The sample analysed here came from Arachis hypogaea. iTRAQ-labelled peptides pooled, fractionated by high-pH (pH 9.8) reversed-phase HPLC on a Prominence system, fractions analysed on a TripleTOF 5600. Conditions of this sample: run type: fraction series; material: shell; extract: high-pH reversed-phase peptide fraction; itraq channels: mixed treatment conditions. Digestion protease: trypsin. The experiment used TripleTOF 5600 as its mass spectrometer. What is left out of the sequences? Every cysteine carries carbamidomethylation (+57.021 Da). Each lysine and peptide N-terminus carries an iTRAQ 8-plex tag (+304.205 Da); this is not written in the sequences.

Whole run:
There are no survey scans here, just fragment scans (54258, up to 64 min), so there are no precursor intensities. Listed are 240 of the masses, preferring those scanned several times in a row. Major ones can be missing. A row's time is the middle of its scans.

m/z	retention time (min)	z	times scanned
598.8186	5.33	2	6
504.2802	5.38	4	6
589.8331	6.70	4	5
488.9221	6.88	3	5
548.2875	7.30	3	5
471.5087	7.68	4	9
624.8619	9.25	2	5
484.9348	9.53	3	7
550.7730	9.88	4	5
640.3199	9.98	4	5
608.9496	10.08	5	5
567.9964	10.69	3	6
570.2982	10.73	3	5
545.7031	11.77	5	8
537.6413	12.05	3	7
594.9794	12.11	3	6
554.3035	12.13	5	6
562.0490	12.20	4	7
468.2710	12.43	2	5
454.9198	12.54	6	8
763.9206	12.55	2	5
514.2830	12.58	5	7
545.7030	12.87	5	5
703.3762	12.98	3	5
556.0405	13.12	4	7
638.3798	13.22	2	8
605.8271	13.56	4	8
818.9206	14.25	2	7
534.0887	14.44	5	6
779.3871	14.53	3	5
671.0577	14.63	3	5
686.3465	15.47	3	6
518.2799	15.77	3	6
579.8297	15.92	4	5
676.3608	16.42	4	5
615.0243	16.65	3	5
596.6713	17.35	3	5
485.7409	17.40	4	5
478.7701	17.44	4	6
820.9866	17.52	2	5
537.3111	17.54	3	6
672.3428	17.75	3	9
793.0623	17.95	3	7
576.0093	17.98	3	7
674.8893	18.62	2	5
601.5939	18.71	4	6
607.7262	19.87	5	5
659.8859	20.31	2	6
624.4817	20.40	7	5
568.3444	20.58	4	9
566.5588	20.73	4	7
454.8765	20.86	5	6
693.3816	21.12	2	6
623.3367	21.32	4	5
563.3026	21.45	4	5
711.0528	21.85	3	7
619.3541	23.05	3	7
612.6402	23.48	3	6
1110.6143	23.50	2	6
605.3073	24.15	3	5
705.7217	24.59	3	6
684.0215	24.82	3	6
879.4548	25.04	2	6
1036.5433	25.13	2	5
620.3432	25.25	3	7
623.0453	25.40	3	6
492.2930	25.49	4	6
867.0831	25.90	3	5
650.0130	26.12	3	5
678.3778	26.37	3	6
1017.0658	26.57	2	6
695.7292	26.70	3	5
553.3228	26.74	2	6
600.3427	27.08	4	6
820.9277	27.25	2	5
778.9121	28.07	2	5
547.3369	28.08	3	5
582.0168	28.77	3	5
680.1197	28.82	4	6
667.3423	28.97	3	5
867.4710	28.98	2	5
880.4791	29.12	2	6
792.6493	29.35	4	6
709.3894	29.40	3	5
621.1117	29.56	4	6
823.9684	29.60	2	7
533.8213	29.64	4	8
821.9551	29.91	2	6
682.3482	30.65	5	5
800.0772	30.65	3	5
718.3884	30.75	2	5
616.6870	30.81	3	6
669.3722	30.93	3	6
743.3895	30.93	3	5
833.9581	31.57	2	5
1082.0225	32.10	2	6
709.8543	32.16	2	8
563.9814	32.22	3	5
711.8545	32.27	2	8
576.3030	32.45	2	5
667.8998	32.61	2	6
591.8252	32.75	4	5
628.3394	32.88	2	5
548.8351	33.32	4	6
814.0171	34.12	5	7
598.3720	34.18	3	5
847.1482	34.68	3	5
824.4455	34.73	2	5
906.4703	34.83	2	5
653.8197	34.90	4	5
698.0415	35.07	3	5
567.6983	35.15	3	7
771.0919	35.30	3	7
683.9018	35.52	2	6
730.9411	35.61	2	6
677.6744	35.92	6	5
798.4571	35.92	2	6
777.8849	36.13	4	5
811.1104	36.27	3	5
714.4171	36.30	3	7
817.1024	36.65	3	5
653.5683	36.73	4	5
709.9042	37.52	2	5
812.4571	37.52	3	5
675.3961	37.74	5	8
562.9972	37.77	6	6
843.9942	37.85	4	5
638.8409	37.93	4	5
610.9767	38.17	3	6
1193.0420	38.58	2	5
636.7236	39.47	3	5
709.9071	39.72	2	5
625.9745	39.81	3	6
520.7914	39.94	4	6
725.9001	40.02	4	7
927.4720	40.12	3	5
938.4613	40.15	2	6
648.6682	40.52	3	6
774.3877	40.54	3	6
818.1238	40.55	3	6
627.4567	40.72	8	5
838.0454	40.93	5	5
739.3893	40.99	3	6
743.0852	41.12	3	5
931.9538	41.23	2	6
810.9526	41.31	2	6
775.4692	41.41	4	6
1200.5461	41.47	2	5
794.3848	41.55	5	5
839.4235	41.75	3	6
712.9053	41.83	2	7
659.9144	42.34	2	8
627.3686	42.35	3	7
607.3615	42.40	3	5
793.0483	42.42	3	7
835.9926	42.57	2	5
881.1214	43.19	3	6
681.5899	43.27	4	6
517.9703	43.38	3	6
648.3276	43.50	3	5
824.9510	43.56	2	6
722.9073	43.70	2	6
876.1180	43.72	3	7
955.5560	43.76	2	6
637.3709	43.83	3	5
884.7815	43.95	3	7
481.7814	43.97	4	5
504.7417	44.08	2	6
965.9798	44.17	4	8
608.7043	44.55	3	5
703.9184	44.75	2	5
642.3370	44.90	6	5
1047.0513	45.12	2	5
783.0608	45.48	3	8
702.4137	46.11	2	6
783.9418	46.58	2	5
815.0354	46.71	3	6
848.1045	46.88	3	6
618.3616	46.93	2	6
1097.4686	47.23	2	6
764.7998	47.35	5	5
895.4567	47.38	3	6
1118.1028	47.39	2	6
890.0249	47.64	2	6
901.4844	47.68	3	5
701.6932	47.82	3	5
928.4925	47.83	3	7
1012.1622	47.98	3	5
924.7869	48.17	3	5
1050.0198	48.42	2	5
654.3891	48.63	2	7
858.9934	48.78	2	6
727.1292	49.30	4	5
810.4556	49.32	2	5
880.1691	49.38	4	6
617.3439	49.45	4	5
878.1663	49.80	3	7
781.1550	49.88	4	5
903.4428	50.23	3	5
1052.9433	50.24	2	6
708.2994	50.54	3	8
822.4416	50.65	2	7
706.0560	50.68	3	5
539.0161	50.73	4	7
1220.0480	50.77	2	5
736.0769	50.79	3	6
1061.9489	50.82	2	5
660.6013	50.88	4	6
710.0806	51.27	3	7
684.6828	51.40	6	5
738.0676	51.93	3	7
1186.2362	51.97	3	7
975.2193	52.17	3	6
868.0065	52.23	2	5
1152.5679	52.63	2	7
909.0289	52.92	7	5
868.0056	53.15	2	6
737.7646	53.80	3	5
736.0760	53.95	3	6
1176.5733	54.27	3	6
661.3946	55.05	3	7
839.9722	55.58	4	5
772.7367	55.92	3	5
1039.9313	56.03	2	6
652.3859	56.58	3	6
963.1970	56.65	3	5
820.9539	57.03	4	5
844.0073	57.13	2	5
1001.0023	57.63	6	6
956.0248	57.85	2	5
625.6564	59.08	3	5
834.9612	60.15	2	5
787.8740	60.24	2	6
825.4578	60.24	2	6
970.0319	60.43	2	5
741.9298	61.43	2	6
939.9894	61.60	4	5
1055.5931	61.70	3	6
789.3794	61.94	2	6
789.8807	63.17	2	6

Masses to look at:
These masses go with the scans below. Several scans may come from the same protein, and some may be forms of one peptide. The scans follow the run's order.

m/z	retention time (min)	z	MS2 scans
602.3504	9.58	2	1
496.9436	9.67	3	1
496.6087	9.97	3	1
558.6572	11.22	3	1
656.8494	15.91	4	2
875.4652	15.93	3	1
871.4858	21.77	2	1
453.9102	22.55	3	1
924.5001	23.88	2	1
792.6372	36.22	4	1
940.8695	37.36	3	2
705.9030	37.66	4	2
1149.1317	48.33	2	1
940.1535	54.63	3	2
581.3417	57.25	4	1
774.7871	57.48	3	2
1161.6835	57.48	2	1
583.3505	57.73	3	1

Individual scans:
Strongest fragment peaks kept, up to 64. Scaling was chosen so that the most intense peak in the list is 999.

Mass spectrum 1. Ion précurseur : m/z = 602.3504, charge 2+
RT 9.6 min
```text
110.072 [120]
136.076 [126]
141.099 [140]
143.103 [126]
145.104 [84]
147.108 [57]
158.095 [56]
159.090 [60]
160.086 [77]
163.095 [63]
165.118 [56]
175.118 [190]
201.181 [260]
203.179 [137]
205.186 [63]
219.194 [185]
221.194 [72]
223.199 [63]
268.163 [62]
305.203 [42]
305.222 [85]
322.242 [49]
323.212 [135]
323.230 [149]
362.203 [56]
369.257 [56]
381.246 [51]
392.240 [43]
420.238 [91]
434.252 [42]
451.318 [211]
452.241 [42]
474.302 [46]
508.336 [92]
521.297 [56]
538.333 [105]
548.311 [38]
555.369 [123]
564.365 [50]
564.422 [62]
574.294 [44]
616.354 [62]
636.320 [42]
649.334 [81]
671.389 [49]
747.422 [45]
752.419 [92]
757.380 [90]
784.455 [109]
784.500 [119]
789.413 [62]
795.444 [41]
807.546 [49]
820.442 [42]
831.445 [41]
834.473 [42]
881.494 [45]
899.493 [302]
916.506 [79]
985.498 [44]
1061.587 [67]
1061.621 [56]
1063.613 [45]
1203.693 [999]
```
Ion assignments: y1 at 175.118; y5 at 555.369; y7 at 784.455; b1 at 420.238; b2 at 521.297; b3 at 649.334; b6 at 916.506; y1-NH3 at 158.095; y5-NH3 at 538.333; b6-NH3 at 899.493; a1 at 392.240; p at 1203.693
What it could be: {"DTQPGLLR": "fairly high, 95%"}
From: NAD-dependent epimerase/dehydratase domain-containing protein (Ahy_B07g087064, A0A444YB57)

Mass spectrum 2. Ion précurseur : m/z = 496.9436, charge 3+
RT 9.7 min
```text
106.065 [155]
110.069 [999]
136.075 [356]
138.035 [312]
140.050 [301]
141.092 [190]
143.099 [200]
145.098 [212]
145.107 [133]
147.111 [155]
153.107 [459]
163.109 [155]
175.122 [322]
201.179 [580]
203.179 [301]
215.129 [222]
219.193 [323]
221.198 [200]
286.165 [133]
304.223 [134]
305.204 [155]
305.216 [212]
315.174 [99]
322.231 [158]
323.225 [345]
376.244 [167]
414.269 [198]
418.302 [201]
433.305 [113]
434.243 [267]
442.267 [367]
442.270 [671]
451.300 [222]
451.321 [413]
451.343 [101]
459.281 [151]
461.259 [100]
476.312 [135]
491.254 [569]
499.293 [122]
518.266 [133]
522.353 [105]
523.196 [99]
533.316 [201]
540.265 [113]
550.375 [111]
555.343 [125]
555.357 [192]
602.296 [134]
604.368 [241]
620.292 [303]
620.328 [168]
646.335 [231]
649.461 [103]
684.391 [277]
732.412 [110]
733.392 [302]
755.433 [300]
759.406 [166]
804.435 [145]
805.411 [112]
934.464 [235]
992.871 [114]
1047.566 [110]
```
Ion assignments: y1 at 175.122; y4 at 434.243; y5 at 491.254; y6 at 620.292; y7 at 733.392; y8 at 804.435; b1 at 442.270; b2 at 555.357; b3 at 684.391; b4 at 755.433; b6 2+ at 499.293; y6-H2O at 602.296; a1 at 414.269; imm. H at 110.069; tag ion at 305.216
What it could be: {"HLEALEGASTR selected as M+1": "high, 99%"}
From: NAD-dependent epimerase/dehydratase domain-containing protein (Ahy_B07g087064, A0A444YB57)

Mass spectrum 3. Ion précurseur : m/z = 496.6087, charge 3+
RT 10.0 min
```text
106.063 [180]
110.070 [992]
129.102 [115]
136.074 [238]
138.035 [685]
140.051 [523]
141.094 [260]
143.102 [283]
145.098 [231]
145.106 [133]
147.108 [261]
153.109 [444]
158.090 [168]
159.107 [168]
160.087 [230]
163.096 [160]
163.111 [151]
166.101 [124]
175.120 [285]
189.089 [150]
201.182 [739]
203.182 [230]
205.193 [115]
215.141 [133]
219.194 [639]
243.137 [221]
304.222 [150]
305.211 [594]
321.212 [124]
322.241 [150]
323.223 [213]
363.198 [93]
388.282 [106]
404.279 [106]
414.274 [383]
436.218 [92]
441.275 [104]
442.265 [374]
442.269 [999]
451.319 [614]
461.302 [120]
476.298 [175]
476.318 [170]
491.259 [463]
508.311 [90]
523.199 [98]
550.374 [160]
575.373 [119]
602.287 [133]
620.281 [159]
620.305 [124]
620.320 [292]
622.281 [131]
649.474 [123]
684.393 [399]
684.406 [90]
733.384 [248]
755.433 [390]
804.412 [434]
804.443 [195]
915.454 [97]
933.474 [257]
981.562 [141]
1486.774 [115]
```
Ion assignments: y1 at 175.120; y3 at 363.198; y5 at 491.259; y6 at 620.305; y7 at 733.384; y8 at 804.412; y9 at 933.474; b1 at 442.269; b3 at 684.393; b4 at 755.433; y1-NH3 at 158.090; y6-H2O at 602.287; y9-H2O at 915.454; a1 at 414.274; imm. H at 110.070; tag ion at 305.211
What it could be: {"HLEALEGASTR": "high, 99%"}
From: NAD-dependent epimerase/dehydratase domain-containing protein (Ahy_B07g087064, A0A444YB57)

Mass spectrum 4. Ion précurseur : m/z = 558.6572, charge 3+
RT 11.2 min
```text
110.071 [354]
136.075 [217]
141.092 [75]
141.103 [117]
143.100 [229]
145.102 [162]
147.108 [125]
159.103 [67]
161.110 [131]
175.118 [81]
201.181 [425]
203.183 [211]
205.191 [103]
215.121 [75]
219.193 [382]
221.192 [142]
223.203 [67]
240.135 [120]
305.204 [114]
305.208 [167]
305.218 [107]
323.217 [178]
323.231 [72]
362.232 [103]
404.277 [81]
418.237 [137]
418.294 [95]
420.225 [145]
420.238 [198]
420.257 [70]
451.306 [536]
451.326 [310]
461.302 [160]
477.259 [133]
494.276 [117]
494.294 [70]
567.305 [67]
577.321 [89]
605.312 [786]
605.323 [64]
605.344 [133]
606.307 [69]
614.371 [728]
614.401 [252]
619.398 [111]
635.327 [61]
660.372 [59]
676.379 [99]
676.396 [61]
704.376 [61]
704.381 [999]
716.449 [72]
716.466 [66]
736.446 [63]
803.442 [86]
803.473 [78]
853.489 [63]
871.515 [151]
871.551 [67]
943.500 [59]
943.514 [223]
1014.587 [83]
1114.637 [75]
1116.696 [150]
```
Ion assignments: y1 at 451.326; y2 at 614.371; y5 at 871.515; b1 at 420.238; b2 at 477.259; b3 at 605.323; b4 at 704.381; b5 at 803.442; b7-H2O at 943.514; a3 at 577.321; imm. Y at 136.075
What it could be: {"N(deam)GQVVGTVYK": "high, 99%"}
From: B30.2/SPRY domain-containing protein (Ahy_A03g015836, A0A445E1L0)

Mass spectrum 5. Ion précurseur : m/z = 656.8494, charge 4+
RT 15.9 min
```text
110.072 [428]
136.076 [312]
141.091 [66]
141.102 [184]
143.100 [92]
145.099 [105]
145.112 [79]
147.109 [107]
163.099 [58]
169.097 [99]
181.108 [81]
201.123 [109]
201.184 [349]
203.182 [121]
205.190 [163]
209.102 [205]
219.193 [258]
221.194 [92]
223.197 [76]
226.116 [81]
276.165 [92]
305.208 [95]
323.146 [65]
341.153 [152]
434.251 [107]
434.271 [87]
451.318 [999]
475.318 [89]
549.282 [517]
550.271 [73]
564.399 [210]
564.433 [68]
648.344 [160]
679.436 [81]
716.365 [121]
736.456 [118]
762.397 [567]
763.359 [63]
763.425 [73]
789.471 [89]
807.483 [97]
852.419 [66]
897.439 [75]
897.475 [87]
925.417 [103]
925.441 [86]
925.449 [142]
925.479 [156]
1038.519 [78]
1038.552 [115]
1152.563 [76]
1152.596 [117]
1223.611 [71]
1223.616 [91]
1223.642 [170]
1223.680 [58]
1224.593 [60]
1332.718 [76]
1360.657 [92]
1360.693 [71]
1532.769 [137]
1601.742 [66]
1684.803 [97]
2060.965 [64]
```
Ion assignments: y1 at 451.318; y2 at 564.399; y3 at 679.436; y4 at 736.456; y5 at 807.483; b1 at 434.251; b2 at 549.282; b3 at 648.344; b4 at 762.397; b5 at 925.449; b6 at 1038.552; b7 at 1152.596; b8 at 1223.616; b9 at 1360.693; b10 2+ at 716.365; b11 at 1532.769; b17 at 2060.965; y5-H2O at 789.471; b13-NH3 2+ at 852.419; internal-PA-CO at 141.102; internal-PA at 169.097; internal-AH-CO at 181.108; internal-AH at 209.102; internal-PAG at 226.116; internal-NAH at 323.146; imm. H at 110.072; imm. Y at 136.076
What it could be: {"EDVNYINAHATSTPAGDLK": "high, 99%"}
From: beta-ketoacyl-[acyl-carrier-protein] synthase I (Ahy_A01g001737, A0A445EPL9)

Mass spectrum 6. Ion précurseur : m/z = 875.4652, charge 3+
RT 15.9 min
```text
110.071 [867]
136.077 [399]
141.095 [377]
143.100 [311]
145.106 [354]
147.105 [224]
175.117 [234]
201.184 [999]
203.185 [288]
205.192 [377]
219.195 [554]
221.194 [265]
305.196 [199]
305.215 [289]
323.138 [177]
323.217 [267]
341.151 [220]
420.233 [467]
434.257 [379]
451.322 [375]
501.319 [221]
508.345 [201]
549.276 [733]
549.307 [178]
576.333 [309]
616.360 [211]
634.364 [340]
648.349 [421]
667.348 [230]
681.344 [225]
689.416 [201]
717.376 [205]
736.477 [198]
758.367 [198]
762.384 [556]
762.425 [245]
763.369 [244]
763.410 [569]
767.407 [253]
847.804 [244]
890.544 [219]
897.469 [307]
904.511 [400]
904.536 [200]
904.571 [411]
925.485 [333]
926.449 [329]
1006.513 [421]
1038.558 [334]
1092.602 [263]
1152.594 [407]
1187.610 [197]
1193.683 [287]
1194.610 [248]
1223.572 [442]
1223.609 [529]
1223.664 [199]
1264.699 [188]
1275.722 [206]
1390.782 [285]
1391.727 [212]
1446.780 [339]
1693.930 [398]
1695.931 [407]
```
Same neutral mass as scan 5, in a different charge state and at about the same time. Shared peaks include scan 5's b1, b2, b3, b4, b6, b7, b8 and y1.
Ion assignments: y1 at 451.322; y6 at 904.536; y8 at 1092.602; y9 at 1193.683; y10 at 1264.699; b1 at 434.257; b2 at 549.276; b3 at 648.349; b4 at 762.384; b6 at 1038.558; b7 at 1152.594; b8 at 1223.609; b11-NH3 2+ at 758.367; imm. H at 110.071; imm. Y at 136.077
What it could be: {"EDVNYINAHATSTPAGDLK": "high, 99%"}
From: beta-ketoacyl-[acyl-carrier-protein] synthase I (Ahy_A01g001737, A0A445EPL9)

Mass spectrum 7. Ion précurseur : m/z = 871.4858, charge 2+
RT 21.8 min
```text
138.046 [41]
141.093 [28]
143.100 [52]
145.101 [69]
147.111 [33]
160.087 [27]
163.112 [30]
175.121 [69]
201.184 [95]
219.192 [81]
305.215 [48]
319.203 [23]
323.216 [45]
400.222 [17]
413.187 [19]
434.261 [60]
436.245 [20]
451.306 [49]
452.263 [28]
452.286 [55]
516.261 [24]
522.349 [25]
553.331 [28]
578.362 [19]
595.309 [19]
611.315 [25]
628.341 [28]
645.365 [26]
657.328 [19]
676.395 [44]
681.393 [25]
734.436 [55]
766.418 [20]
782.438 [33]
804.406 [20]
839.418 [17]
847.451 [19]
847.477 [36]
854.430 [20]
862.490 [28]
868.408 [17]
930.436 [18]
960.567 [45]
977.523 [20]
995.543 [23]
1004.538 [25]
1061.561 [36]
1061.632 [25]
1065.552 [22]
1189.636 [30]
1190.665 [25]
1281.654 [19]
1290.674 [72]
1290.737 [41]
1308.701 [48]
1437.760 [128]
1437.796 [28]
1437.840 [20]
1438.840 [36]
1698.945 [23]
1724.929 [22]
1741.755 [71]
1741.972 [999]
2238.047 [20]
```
Ion assignments: y1 at 175.121; y6 at 645.365; y8 at 847.451; y11 at 1189.636; b1 at 452.286; b2 at 553.331; b3 at 681.393; b4 at 782.438; y6-NH3 at 628.341; b11-NH3 at 1437.760; p-H2O 2+ at 862.490; p at 1741.972; tag ion at 305.215
What it could be: {"FTQTLTTGQATLR": "fairly high, 90%"}
From: Peroxidase (Ahy_A06g029704, A0A445CU46)

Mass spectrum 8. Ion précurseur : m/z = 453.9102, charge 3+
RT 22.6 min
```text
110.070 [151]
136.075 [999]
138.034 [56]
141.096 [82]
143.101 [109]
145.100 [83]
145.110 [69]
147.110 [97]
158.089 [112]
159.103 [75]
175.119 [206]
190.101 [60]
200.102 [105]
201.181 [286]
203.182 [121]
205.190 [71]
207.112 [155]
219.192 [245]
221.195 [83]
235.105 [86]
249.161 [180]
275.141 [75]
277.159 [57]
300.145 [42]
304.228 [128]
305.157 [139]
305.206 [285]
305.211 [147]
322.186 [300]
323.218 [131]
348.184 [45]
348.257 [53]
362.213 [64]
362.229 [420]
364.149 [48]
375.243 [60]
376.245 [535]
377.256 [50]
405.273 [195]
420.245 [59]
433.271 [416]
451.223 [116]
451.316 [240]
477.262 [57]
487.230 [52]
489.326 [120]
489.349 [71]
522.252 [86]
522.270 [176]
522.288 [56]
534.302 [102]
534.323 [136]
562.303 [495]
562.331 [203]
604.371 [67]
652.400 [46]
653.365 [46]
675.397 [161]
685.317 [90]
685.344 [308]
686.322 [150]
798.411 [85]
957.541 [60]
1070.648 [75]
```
Ion assignments: y1 at 175.119; y2 at 322.186; y3 at 451.223; y4 at 522.270; y5 at 685.344; y6 at 798.411; b1 at 362.229; b2 at 433.271; b3 at 562.303; b4 at 675.397; y1-NH3 at 158.089; y2-NH3 at 305.157; a2 at 405.273; a3 at 534.323; internal-YA-CO at 207.112; internal-YA at 235.105; internal-YAE at 364.149; imm. Y at 136.075; tag ion at 305.211
What it could be: {"GAEIYAEFR": "high, 99%"}
From: a variant or close relative of beta-ketoacyl-[acyl-carrier-protein] synthase I (Ahy_A01g001737, A0A445EPL9)

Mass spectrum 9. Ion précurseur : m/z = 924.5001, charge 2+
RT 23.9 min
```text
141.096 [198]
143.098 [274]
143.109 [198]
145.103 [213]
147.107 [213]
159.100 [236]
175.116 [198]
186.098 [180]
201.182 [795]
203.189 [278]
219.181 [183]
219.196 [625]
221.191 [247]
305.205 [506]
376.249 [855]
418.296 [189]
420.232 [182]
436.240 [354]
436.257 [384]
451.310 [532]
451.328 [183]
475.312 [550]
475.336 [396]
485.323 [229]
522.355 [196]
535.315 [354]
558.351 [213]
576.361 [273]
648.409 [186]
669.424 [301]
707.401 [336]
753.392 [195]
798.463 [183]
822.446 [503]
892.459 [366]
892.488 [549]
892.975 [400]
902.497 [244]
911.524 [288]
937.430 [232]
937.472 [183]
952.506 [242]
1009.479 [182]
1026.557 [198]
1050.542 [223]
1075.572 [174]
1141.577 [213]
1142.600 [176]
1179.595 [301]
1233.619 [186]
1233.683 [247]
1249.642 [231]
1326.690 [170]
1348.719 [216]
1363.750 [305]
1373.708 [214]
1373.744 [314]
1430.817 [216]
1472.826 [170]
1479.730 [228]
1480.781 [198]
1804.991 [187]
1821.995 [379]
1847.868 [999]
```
Ion assignments: y1 at 451.310; y2 at 522.355; y3 at 669.424; y4 at 798.463; y6 at 1026.557; y9 at 1373.708; b1 at 376.249; b2 at 475.312; b3 at 576.361; b4 at 707.401; b5 at 822.446; b6 at 937.472; b7 at 1050.542; b8 at 1179.595; b3-H2O at 558.351
What it could be: {"AVTMN(deam)DLEFAK": "high, 98%"}
From: C2H2-type domain-containing protein (Ahy_A07g033220, A0A445C8I5)

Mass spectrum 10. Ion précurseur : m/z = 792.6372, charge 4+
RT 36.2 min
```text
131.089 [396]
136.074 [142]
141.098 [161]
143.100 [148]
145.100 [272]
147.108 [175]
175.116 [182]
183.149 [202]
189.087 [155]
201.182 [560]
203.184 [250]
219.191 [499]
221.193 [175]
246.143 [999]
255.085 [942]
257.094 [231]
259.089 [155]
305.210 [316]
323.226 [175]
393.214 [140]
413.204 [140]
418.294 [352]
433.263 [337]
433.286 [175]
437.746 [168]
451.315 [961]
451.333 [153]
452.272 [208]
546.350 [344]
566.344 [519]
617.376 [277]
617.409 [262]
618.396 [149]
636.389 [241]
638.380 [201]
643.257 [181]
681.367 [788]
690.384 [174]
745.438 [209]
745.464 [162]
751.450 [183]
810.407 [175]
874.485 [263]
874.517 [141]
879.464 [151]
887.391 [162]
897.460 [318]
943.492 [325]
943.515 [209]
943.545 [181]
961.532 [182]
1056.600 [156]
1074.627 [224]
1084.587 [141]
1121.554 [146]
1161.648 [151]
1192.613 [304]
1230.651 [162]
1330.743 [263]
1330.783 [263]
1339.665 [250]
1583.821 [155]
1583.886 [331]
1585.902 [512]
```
Ion assignments: y1 at 451.315; y2 at 566.344; b1 at 433.263; b2 at 546.350; b4 at 745.464; b5 at 874.485; b6 at 961.532; b7 at 1074.627; b8 at 1161.648; b6-H2O at 943.515; b7-H2O at 1056.600; b9-H2O at 1230.651; internal-PLSD at 413.204; internal-PLSDDD at 643.257; tag ion at 305.210
What it could be: {"QLAQESLSSFPLSDDDSFSENDK": "fairly high, 90%"}
From: UDP-glucose:glycoprotein glucosyltransferase (Ahy_A10g050686, A0A445BA60)

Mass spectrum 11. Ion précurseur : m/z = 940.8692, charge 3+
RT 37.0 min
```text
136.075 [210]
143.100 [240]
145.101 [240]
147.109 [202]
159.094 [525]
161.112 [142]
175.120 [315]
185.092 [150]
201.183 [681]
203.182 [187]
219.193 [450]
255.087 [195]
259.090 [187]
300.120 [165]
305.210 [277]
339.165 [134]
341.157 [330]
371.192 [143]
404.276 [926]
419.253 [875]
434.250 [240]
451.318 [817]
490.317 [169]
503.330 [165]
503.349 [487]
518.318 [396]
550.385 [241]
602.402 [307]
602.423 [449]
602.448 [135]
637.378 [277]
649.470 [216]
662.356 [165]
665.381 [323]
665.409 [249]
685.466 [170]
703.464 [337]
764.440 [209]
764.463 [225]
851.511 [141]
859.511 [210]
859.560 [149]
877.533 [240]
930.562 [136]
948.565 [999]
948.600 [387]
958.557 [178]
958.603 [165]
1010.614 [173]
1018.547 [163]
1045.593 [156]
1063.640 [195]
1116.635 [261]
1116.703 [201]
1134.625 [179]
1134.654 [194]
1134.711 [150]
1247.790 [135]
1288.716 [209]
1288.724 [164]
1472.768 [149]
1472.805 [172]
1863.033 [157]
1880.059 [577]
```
Ion assignments: y1 at 451.318; y2 at 550.385; y5 at 851.511; y6 at 948.565; y9 at 1288.724; y11 at 1472.805; b1 at 404.276; b2 at 503.349; b3 at 602.423; b4 at 703.464; b6 at 877.533; b8 at 1063.640; b9 at 1134.654; y6-H2O at 930.562; b6-H2O at 859.511; internal-PSD at 300.120; internal-PSPG at 339.165; internal-PGW at 341.157; imm. W at 159.094; tag ion at 305.210
What it could be: {"VVVTSSVSAITPSPGWPSDVVK": "high, 98%"}
From: NAD-dependent epimerase/dehydratase domain-containing protein (Ahy_B07g087064, A0A444YB57)

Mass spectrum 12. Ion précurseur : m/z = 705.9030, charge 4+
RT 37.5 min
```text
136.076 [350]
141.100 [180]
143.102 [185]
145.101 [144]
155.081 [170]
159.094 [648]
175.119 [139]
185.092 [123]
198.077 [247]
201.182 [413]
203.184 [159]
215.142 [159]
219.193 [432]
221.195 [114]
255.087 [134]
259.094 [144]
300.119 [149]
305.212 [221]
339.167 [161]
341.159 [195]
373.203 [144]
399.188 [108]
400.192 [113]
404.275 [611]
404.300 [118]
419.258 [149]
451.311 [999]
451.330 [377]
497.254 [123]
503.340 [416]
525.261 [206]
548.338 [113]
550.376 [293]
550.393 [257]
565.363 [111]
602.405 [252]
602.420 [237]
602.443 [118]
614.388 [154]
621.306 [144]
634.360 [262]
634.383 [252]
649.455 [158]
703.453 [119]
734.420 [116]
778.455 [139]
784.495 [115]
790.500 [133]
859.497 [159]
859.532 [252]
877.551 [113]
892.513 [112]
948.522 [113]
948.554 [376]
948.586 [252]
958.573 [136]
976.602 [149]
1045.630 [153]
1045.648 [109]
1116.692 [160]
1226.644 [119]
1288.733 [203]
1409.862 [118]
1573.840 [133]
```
Same neutral mass as scan 11, at another charge. The peaks in common include scan 11's b1, b2, b3, b4, y1, y2, y6 and y9.
Ion assignments: y1 at 451.311; y2 at 550.393; y3 at 649.455; y6 at 948.554; y9 at 1288.733; y12 at 1573.840; b1 at 404.275; b2 at 503.340; b3 at 602.420; b4 at 703.453; b5 at 790.500; b7 at 976.602; b6-H2O at 859.532; b7-H2O at 958.573; b8-H2O at 1045.630; internal-PSD at 300.119; internal-PSPG at 339.167; internal-PGW at 341.159; internal-SAIT at 373.203; internal-PSDV at 399.188; imm. W at 159.094; tag ion at 305.212
What it could be: {"VVVTSSVSAITPSPGWPSDVVK": "high, 99%"}
From: NAD-dependent epimerase/dehydratase domain-containing protein (Ahy_B07g087064, A0A444YB57)

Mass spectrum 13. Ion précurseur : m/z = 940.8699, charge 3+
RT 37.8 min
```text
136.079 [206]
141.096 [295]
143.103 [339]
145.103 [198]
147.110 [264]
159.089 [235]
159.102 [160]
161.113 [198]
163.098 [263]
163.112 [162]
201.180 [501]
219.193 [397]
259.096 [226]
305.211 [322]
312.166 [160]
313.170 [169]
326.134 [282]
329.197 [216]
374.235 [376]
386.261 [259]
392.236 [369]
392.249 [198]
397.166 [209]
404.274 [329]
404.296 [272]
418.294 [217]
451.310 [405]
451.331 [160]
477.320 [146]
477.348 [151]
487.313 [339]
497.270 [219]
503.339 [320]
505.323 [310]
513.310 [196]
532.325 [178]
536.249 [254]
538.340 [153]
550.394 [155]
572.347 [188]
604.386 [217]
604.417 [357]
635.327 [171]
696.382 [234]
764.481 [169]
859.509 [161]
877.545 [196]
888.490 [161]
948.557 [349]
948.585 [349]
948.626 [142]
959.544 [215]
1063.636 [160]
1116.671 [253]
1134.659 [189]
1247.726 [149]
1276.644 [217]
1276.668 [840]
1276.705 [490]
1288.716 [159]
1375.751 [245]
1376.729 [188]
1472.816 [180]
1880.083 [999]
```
Same precursor as scan 11. The peaks in common include scan 11's b6, b8, b9, y1, y2, y6, y9 and y11.
Ion assignments: y1 at 451.310; y2 at 550.394; y4 at 764.481; y6 at 948.557; y9 at 1288.716; y10 at 1375.751; y11 at 1472.816; b1 at 404.274; b6 at 877.545; b8 at 1063.636; b9 at 1134.659; y4-NH3 2+ at 374.235; b6-H2O at 859.509; b9-H2O at 1116.671; imm. W at 159.089; tag ion at 305.211
What it could be: {"VVVTSSVSAITPSPGWPSDVVK": "high, 99%"}
From: NAD-dependent epimerase/dehydratase domain-containing protein (Ahy_B07g087064, A0A444YB57)

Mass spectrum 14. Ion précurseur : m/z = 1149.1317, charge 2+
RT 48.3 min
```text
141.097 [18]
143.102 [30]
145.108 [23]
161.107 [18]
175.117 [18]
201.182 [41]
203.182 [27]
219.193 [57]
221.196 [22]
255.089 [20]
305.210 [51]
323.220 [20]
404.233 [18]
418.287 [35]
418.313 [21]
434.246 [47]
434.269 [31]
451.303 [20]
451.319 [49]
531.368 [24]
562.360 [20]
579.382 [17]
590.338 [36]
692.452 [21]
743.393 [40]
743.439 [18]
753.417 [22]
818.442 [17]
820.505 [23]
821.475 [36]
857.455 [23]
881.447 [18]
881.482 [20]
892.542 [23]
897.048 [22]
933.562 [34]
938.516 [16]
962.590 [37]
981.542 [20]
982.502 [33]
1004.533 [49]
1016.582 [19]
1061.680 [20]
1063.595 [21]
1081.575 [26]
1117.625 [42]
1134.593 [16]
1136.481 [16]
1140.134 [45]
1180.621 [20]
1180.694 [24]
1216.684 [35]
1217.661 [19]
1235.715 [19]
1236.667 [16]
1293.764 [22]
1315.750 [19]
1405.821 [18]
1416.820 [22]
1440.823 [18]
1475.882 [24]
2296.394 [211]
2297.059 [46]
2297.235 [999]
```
Ion assignments: y1 at 175.117; y3 at 404.233; y6 at 743.393; y7 at 857.455; y8 at 1004.533; y9 at 1117.625; y10 at 1216.684; y11 at 1315.750; y12 at 1416.820; b3 at 590.338; b4 at 753.417; b5 at 881.482; b6 at 982.502; b7 at 1081.575; b9 at 1293.764; b10 at 1440.823; b7-H2O at 1063.595; a3 at 562.360; p-H2O 2+ at 1140.134
What it could be: {"EGVYQTVVLFNPLEQTR": "fairly high, 90%"}
From: Alpha-mannosidase (Ahy_A10g047800, A0A445B3J8)

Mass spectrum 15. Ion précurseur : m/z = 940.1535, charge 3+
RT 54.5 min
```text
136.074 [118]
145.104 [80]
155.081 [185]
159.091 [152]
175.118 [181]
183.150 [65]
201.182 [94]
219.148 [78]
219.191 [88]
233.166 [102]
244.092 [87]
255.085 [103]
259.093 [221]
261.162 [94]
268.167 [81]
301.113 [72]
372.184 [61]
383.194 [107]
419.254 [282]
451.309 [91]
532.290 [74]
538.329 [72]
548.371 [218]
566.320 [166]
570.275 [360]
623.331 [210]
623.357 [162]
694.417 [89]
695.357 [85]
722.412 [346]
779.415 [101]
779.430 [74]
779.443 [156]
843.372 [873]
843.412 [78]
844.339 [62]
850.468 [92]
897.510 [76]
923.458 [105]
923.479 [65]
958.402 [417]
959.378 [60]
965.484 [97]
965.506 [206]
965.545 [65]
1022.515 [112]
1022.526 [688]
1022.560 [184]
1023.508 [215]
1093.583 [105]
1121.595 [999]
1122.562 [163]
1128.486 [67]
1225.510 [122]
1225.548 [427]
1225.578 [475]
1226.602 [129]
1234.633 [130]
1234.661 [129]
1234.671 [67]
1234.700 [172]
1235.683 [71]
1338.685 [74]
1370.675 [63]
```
Ion assignments: y1 at 175.118; y4 at 570.275; y7 at 843.372; y8 at 958.402; y10 at 1128.486; y11 at 1225.548; b1 at 419.254; b2 at 566.320; b3 at 623.357; b4 at 722.412; b5 at 779.430; b6 at 850.468; b7 at 965.506; b8 at 1022.526; b9 at 1121.595; b10 at 1234.671; a2 at 538.329; a4 at 694.417; internal-PG at 155.081; internal-GAD at 244.092; internal-LPG at 268.167; internal-GADG at 301.113; internal-PGIN(deam) at 383.194; imm. Y at 136.074; b10 isotope at 1235.683
What it could be: {"NFGVGADGVIFVLPGIN(deam)GTDYTMR": "high, 98%"}
From: diaminopimelate epimerase (Ahy_A06g026096, A0A445CJF2)

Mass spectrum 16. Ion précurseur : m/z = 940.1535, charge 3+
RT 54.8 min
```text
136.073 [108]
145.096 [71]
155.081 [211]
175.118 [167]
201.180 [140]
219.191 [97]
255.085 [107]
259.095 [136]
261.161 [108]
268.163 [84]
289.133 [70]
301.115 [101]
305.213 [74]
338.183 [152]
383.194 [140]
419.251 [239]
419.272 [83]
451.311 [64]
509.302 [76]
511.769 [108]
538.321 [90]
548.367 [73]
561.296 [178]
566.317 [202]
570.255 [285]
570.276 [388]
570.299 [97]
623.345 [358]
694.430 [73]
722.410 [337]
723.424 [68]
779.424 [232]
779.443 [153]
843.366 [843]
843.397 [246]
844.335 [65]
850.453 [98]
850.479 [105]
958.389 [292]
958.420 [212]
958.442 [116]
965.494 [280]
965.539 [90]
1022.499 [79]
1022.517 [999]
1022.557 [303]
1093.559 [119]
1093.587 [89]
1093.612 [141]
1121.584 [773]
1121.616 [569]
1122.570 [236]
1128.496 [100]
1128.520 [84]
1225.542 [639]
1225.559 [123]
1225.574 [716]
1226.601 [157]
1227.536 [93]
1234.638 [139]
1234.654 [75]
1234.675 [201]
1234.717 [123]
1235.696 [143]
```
Same precursor as scan 15 and at about the same time. Recurring here: that scan's b9, b10, y1, y4, y7, y8, y10 and y11.
Ion assignments: y1 at 175.118; y4 at 570.276; y7 at 843.366; y8 at 958.389; y10 at 1128.496; y11 at 1225.559; b1 at 419.251; b2 at 566.317; b3 at 623.345; b4 at 722.410; b5 at 779.443; b6 at 850.479; b7 at 965.494; b8 at 1022.517; b9 at 1121.584; b10 at 1234.675; y2-NH3 at 289.133; a2 at 538.321; a9 at 1093.587; internal-PG at 155.081; internal-IF at 261.161; internal-LPG at 268.163; internal-GADG at 301.115; internal-PGIN(deam) at 383.194; imm. Y at 136.073; tag ion at 305.213
What it could be: {"NFGVGADGVIFVLPGIN(deam)GTDYTMR": "high, 99%"}
From: diaminopimelate epimerase (Ahy_A06g026096, A0A445CJF2)

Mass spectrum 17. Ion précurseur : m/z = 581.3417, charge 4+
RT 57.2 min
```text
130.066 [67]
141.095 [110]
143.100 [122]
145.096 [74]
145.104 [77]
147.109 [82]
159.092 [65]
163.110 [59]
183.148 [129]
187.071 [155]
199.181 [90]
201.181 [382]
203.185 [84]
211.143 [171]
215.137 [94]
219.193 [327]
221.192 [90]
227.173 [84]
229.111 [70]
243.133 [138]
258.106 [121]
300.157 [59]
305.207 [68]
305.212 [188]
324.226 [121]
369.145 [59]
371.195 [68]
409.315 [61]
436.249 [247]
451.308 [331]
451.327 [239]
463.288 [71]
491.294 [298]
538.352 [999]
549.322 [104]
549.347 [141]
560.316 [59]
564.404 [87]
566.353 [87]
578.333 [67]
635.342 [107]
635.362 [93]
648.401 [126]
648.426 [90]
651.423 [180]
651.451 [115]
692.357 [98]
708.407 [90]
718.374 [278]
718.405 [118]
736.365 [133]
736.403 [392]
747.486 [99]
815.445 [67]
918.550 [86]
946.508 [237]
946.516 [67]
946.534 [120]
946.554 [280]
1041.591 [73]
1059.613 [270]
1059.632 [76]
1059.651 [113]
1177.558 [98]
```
Ion assignments: y1 at 451.327; y2 at 538.352; y3 at 651.423; b1 at 491.294; b2 at 578.333; b3 at 635.342; b4 at 736.403; b6 at 946.534; b7 at 1059.613; y4-NH3 at 747.486; b2-H2O at 560.316; b4-H2O at 718.374; b5-H2O at 815.445; b7-H2O at 1041.591; a1 at 463.288; internal-GEL at 300.157; internal-LEAG at 371.195; internal-PLLLE at 566.353; imm. W at 159.092; tag ion at 305.212
What it could be: {"WSGTPLLLEAGELLSK": "high, 99%"}
From: UDP-glucose:glycoprotein glucosyltransferase (Ahy_A10g050686, A0A445BA60)

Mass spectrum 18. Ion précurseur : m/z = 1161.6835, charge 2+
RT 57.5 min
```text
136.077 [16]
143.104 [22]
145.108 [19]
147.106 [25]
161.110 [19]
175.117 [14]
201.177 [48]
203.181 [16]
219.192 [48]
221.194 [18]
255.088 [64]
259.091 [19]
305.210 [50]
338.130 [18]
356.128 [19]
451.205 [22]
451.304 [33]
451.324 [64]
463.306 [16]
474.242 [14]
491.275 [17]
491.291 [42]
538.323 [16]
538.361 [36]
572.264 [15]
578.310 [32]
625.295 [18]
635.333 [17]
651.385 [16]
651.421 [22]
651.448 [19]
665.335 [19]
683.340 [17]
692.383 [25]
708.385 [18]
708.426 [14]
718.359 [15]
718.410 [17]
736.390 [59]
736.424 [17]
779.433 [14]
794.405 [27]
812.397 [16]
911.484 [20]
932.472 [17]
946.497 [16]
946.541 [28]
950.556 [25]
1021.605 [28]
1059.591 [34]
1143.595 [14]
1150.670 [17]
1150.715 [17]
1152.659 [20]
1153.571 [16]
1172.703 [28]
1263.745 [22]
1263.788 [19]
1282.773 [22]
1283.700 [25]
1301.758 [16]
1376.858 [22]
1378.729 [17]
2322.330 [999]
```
Same neutral mass as scan 17, at another charge and at about the same time. Shared peaks include scan 17's b1, b3, b4, b6, y1, y2 and y3.
Ion assignments: y1 at 451.324; y2 at 538.361; y3 at 651.421; y7 at 1021.605; y8 at 1150.670; y9 at 1263.745; b1 at 491.291; b3 at 635.333; b4 at 736.390; b6 at 946.541; b8 at 1172.703; b9 at 1301.758; a1 at 463.306; p-H2O 2+ at 1152.659
What it could be: {"WSGTPLLLEAGELLSK": "high, 99%"}
From: UDP-glucose:glycoprotein glucosyltransferase (Ahy_A10g050686, A0A445BA60)

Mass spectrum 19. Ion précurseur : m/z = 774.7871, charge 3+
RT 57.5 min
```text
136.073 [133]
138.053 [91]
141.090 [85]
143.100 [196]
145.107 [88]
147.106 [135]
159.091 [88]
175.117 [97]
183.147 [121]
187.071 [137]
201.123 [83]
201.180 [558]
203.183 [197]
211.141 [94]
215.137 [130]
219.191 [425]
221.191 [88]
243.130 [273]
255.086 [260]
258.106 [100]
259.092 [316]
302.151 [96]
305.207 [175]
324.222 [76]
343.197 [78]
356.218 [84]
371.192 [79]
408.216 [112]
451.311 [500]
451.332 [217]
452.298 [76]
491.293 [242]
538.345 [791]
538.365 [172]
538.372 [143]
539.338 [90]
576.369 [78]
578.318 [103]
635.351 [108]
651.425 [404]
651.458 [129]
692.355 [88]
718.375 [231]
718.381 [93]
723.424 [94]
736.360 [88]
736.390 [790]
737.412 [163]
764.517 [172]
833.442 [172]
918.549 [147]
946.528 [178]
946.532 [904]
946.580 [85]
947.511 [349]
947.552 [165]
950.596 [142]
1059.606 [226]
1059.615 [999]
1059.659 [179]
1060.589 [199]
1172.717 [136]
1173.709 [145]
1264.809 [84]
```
The same neutral mass as scan 17, at another charge and at about the same time. Recurring here: scan 17's b1, b3, b4, b6, b7, y2 and y3.
Ion assignments: y1 at 451.311; y2 at 538.345; y3 at 651.425; y4 at 764.517; y6 at 950.596; b1 at 491.293; b2 at 578.318; b3 at 635.351; b4 at 736.390; b5 at 833.442; b6 at 946.532; b7 at 1059.615; b8 at 1172.717; b4-H2O at 718.381; internal-GE at 187.071; internal-LS at 201.123; internal-EAG at 258.106; internal-LLE at 356.218; internal-LEAG at 371.192; imm. W at 159.091
What it could be: {"WSGTPLLLEAGELLSK": "high, 99%"}
From: UDP-glucose:glycoprotein glucosyltransferase (Ahy_A10g050686, A0A445BA60)

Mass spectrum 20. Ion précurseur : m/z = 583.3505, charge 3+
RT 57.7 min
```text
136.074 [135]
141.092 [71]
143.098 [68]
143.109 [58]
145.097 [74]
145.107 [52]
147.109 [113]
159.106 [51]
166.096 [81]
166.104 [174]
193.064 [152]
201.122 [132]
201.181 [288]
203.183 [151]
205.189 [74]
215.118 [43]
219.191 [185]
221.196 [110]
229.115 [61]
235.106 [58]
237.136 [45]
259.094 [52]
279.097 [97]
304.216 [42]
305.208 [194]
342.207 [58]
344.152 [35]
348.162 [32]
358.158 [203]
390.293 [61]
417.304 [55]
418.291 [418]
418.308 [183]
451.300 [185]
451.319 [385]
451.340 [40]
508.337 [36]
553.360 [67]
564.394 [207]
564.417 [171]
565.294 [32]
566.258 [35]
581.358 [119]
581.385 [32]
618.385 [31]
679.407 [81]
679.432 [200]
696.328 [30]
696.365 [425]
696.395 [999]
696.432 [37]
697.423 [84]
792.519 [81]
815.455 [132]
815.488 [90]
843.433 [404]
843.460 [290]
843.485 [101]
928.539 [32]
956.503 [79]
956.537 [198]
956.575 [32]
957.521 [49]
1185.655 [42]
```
Ion assignments: y1 at 451.319; y2 at 564.394; y3 at 679.432; y4 at 792.519; b1 at 418.291; b2 at 581.358; b3 at 696.395; b4 at 843.460; b5 at 956.537; a2 at 553.360; imm. Y at 136.074
What it could be: {"IYDFLLDLK": "high, 99%"}
From: glutathione transferase (Ahy_B03g066274, A0A445A3Q0)

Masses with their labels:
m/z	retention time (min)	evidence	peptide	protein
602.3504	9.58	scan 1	DTQPGLLR	NAD-dependent epimerase/dehydratase domain-containing protein (A0A444YB57)
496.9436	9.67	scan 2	HLEALEGASTR selected as M+1	NAD-dependent epimerase/dehydratase domain-containing protein (A0A444YB57)
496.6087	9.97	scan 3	HLEALEGASTR	NAD-dependent epimerase/dehydratase domain-containing protein (A0A444YB57)
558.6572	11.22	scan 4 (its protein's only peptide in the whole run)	N(deam)GQVVGTVYK	B30.2/SPRY domain-containing protein (A0A445E1L0) (rests on one peptide)
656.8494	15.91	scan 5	EDVNYINAHATSTPAGDLK	beta-ketoacyl-[acyl-carrier-protein] synthase I (A0A445EPL9)
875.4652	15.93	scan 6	EDVNYINAHATSTPAGDLK	beta-ketoacyl-[acyl-carrier-protein] synthase I (A0A445EPL9)
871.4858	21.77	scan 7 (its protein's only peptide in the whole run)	FTQTLTTGQATLR	Peroxidase (A0A445CU46) (rests on one peptide)
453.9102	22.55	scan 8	GAEIYAEFR	a variant or close relative of beta-ketoacyl-[acyl-carrier-protein] synthase I (A0A445EPL9)
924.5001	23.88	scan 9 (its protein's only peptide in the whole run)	AVTMN(deam)DLEFAK	C2H2-type domain-containing protein (A0A445C8I5) (rests on one peptide)
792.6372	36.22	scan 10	QLAQESLSSFPLSDDDSFSENDK	UDP-glucose:glycoprotein glucosyltransferase (A0A445BA60)
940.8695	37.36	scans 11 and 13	VVVTSSVSAITPSPGWPSDVVK	NAD-dependent epimerase/dehydratase domain-containing protein (A0A444YB57)
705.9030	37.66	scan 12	VVVTSSVSAITPSPGWPSDVVK	NAD-dependent epimerase/dehydratase domain-containing protein (A0A444YB57)
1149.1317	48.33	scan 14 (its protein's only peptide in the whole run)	EGVYQTVVLFNPLEQTR	Alpha-mannosidase (A0A445B3J8) (rests on one peptide)
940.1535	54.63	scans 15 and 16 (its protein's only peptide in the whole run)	NFGVGADGVIFVLPGIN(deam)GTDYTMR	diaminopimelate epimerase (A0A445CJF2) (rests on one peptide)
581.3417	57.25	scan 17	WSGTPLLLEAGELLSK	UDP-glucose:glycoprotein glucosyltransferase (A0A445BA60)
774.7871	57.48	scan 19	WSGTPLLLEAGELLSK	UDP-glucose:glycoprotein glucosyltransferase (A0A445BA60)
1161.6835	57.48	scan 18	WSGTPLLLEAGELLSK	UDP-glucose:glycoprotein glucosyltransferase (A0A445BA60)
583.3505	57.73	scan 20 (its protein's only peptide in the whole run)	IYDFLLDLK	glutathione transferase (A0A445A3Q0) (rests on one peptide)

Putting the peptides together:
- Scans 1, 2, 3, 11, 12 and 13: 3 peptides of NAD-dependent epimerase/dehydratase domain-containing protein (Ahy_B07g087064, A0A444YB57). These scans cover residues 46-56, 122-143 and 279-286 of its 322 residues.
- Scans 5, 6 and 8: 2 peptides of beta-ketoacyl-[acyl-carrier-protein] synthase I (Ahy_A01g001737, A0A445EPL9) or of its close relatives.
- Scans 10, 17, 18 and 19: 2 peptides of UDP-glucose:glycoprotein glucosyltransferase (Ahy_A10g050686, A0A445BA60). These scans cover residues 45-60 and 127-149 of its 1638 residues.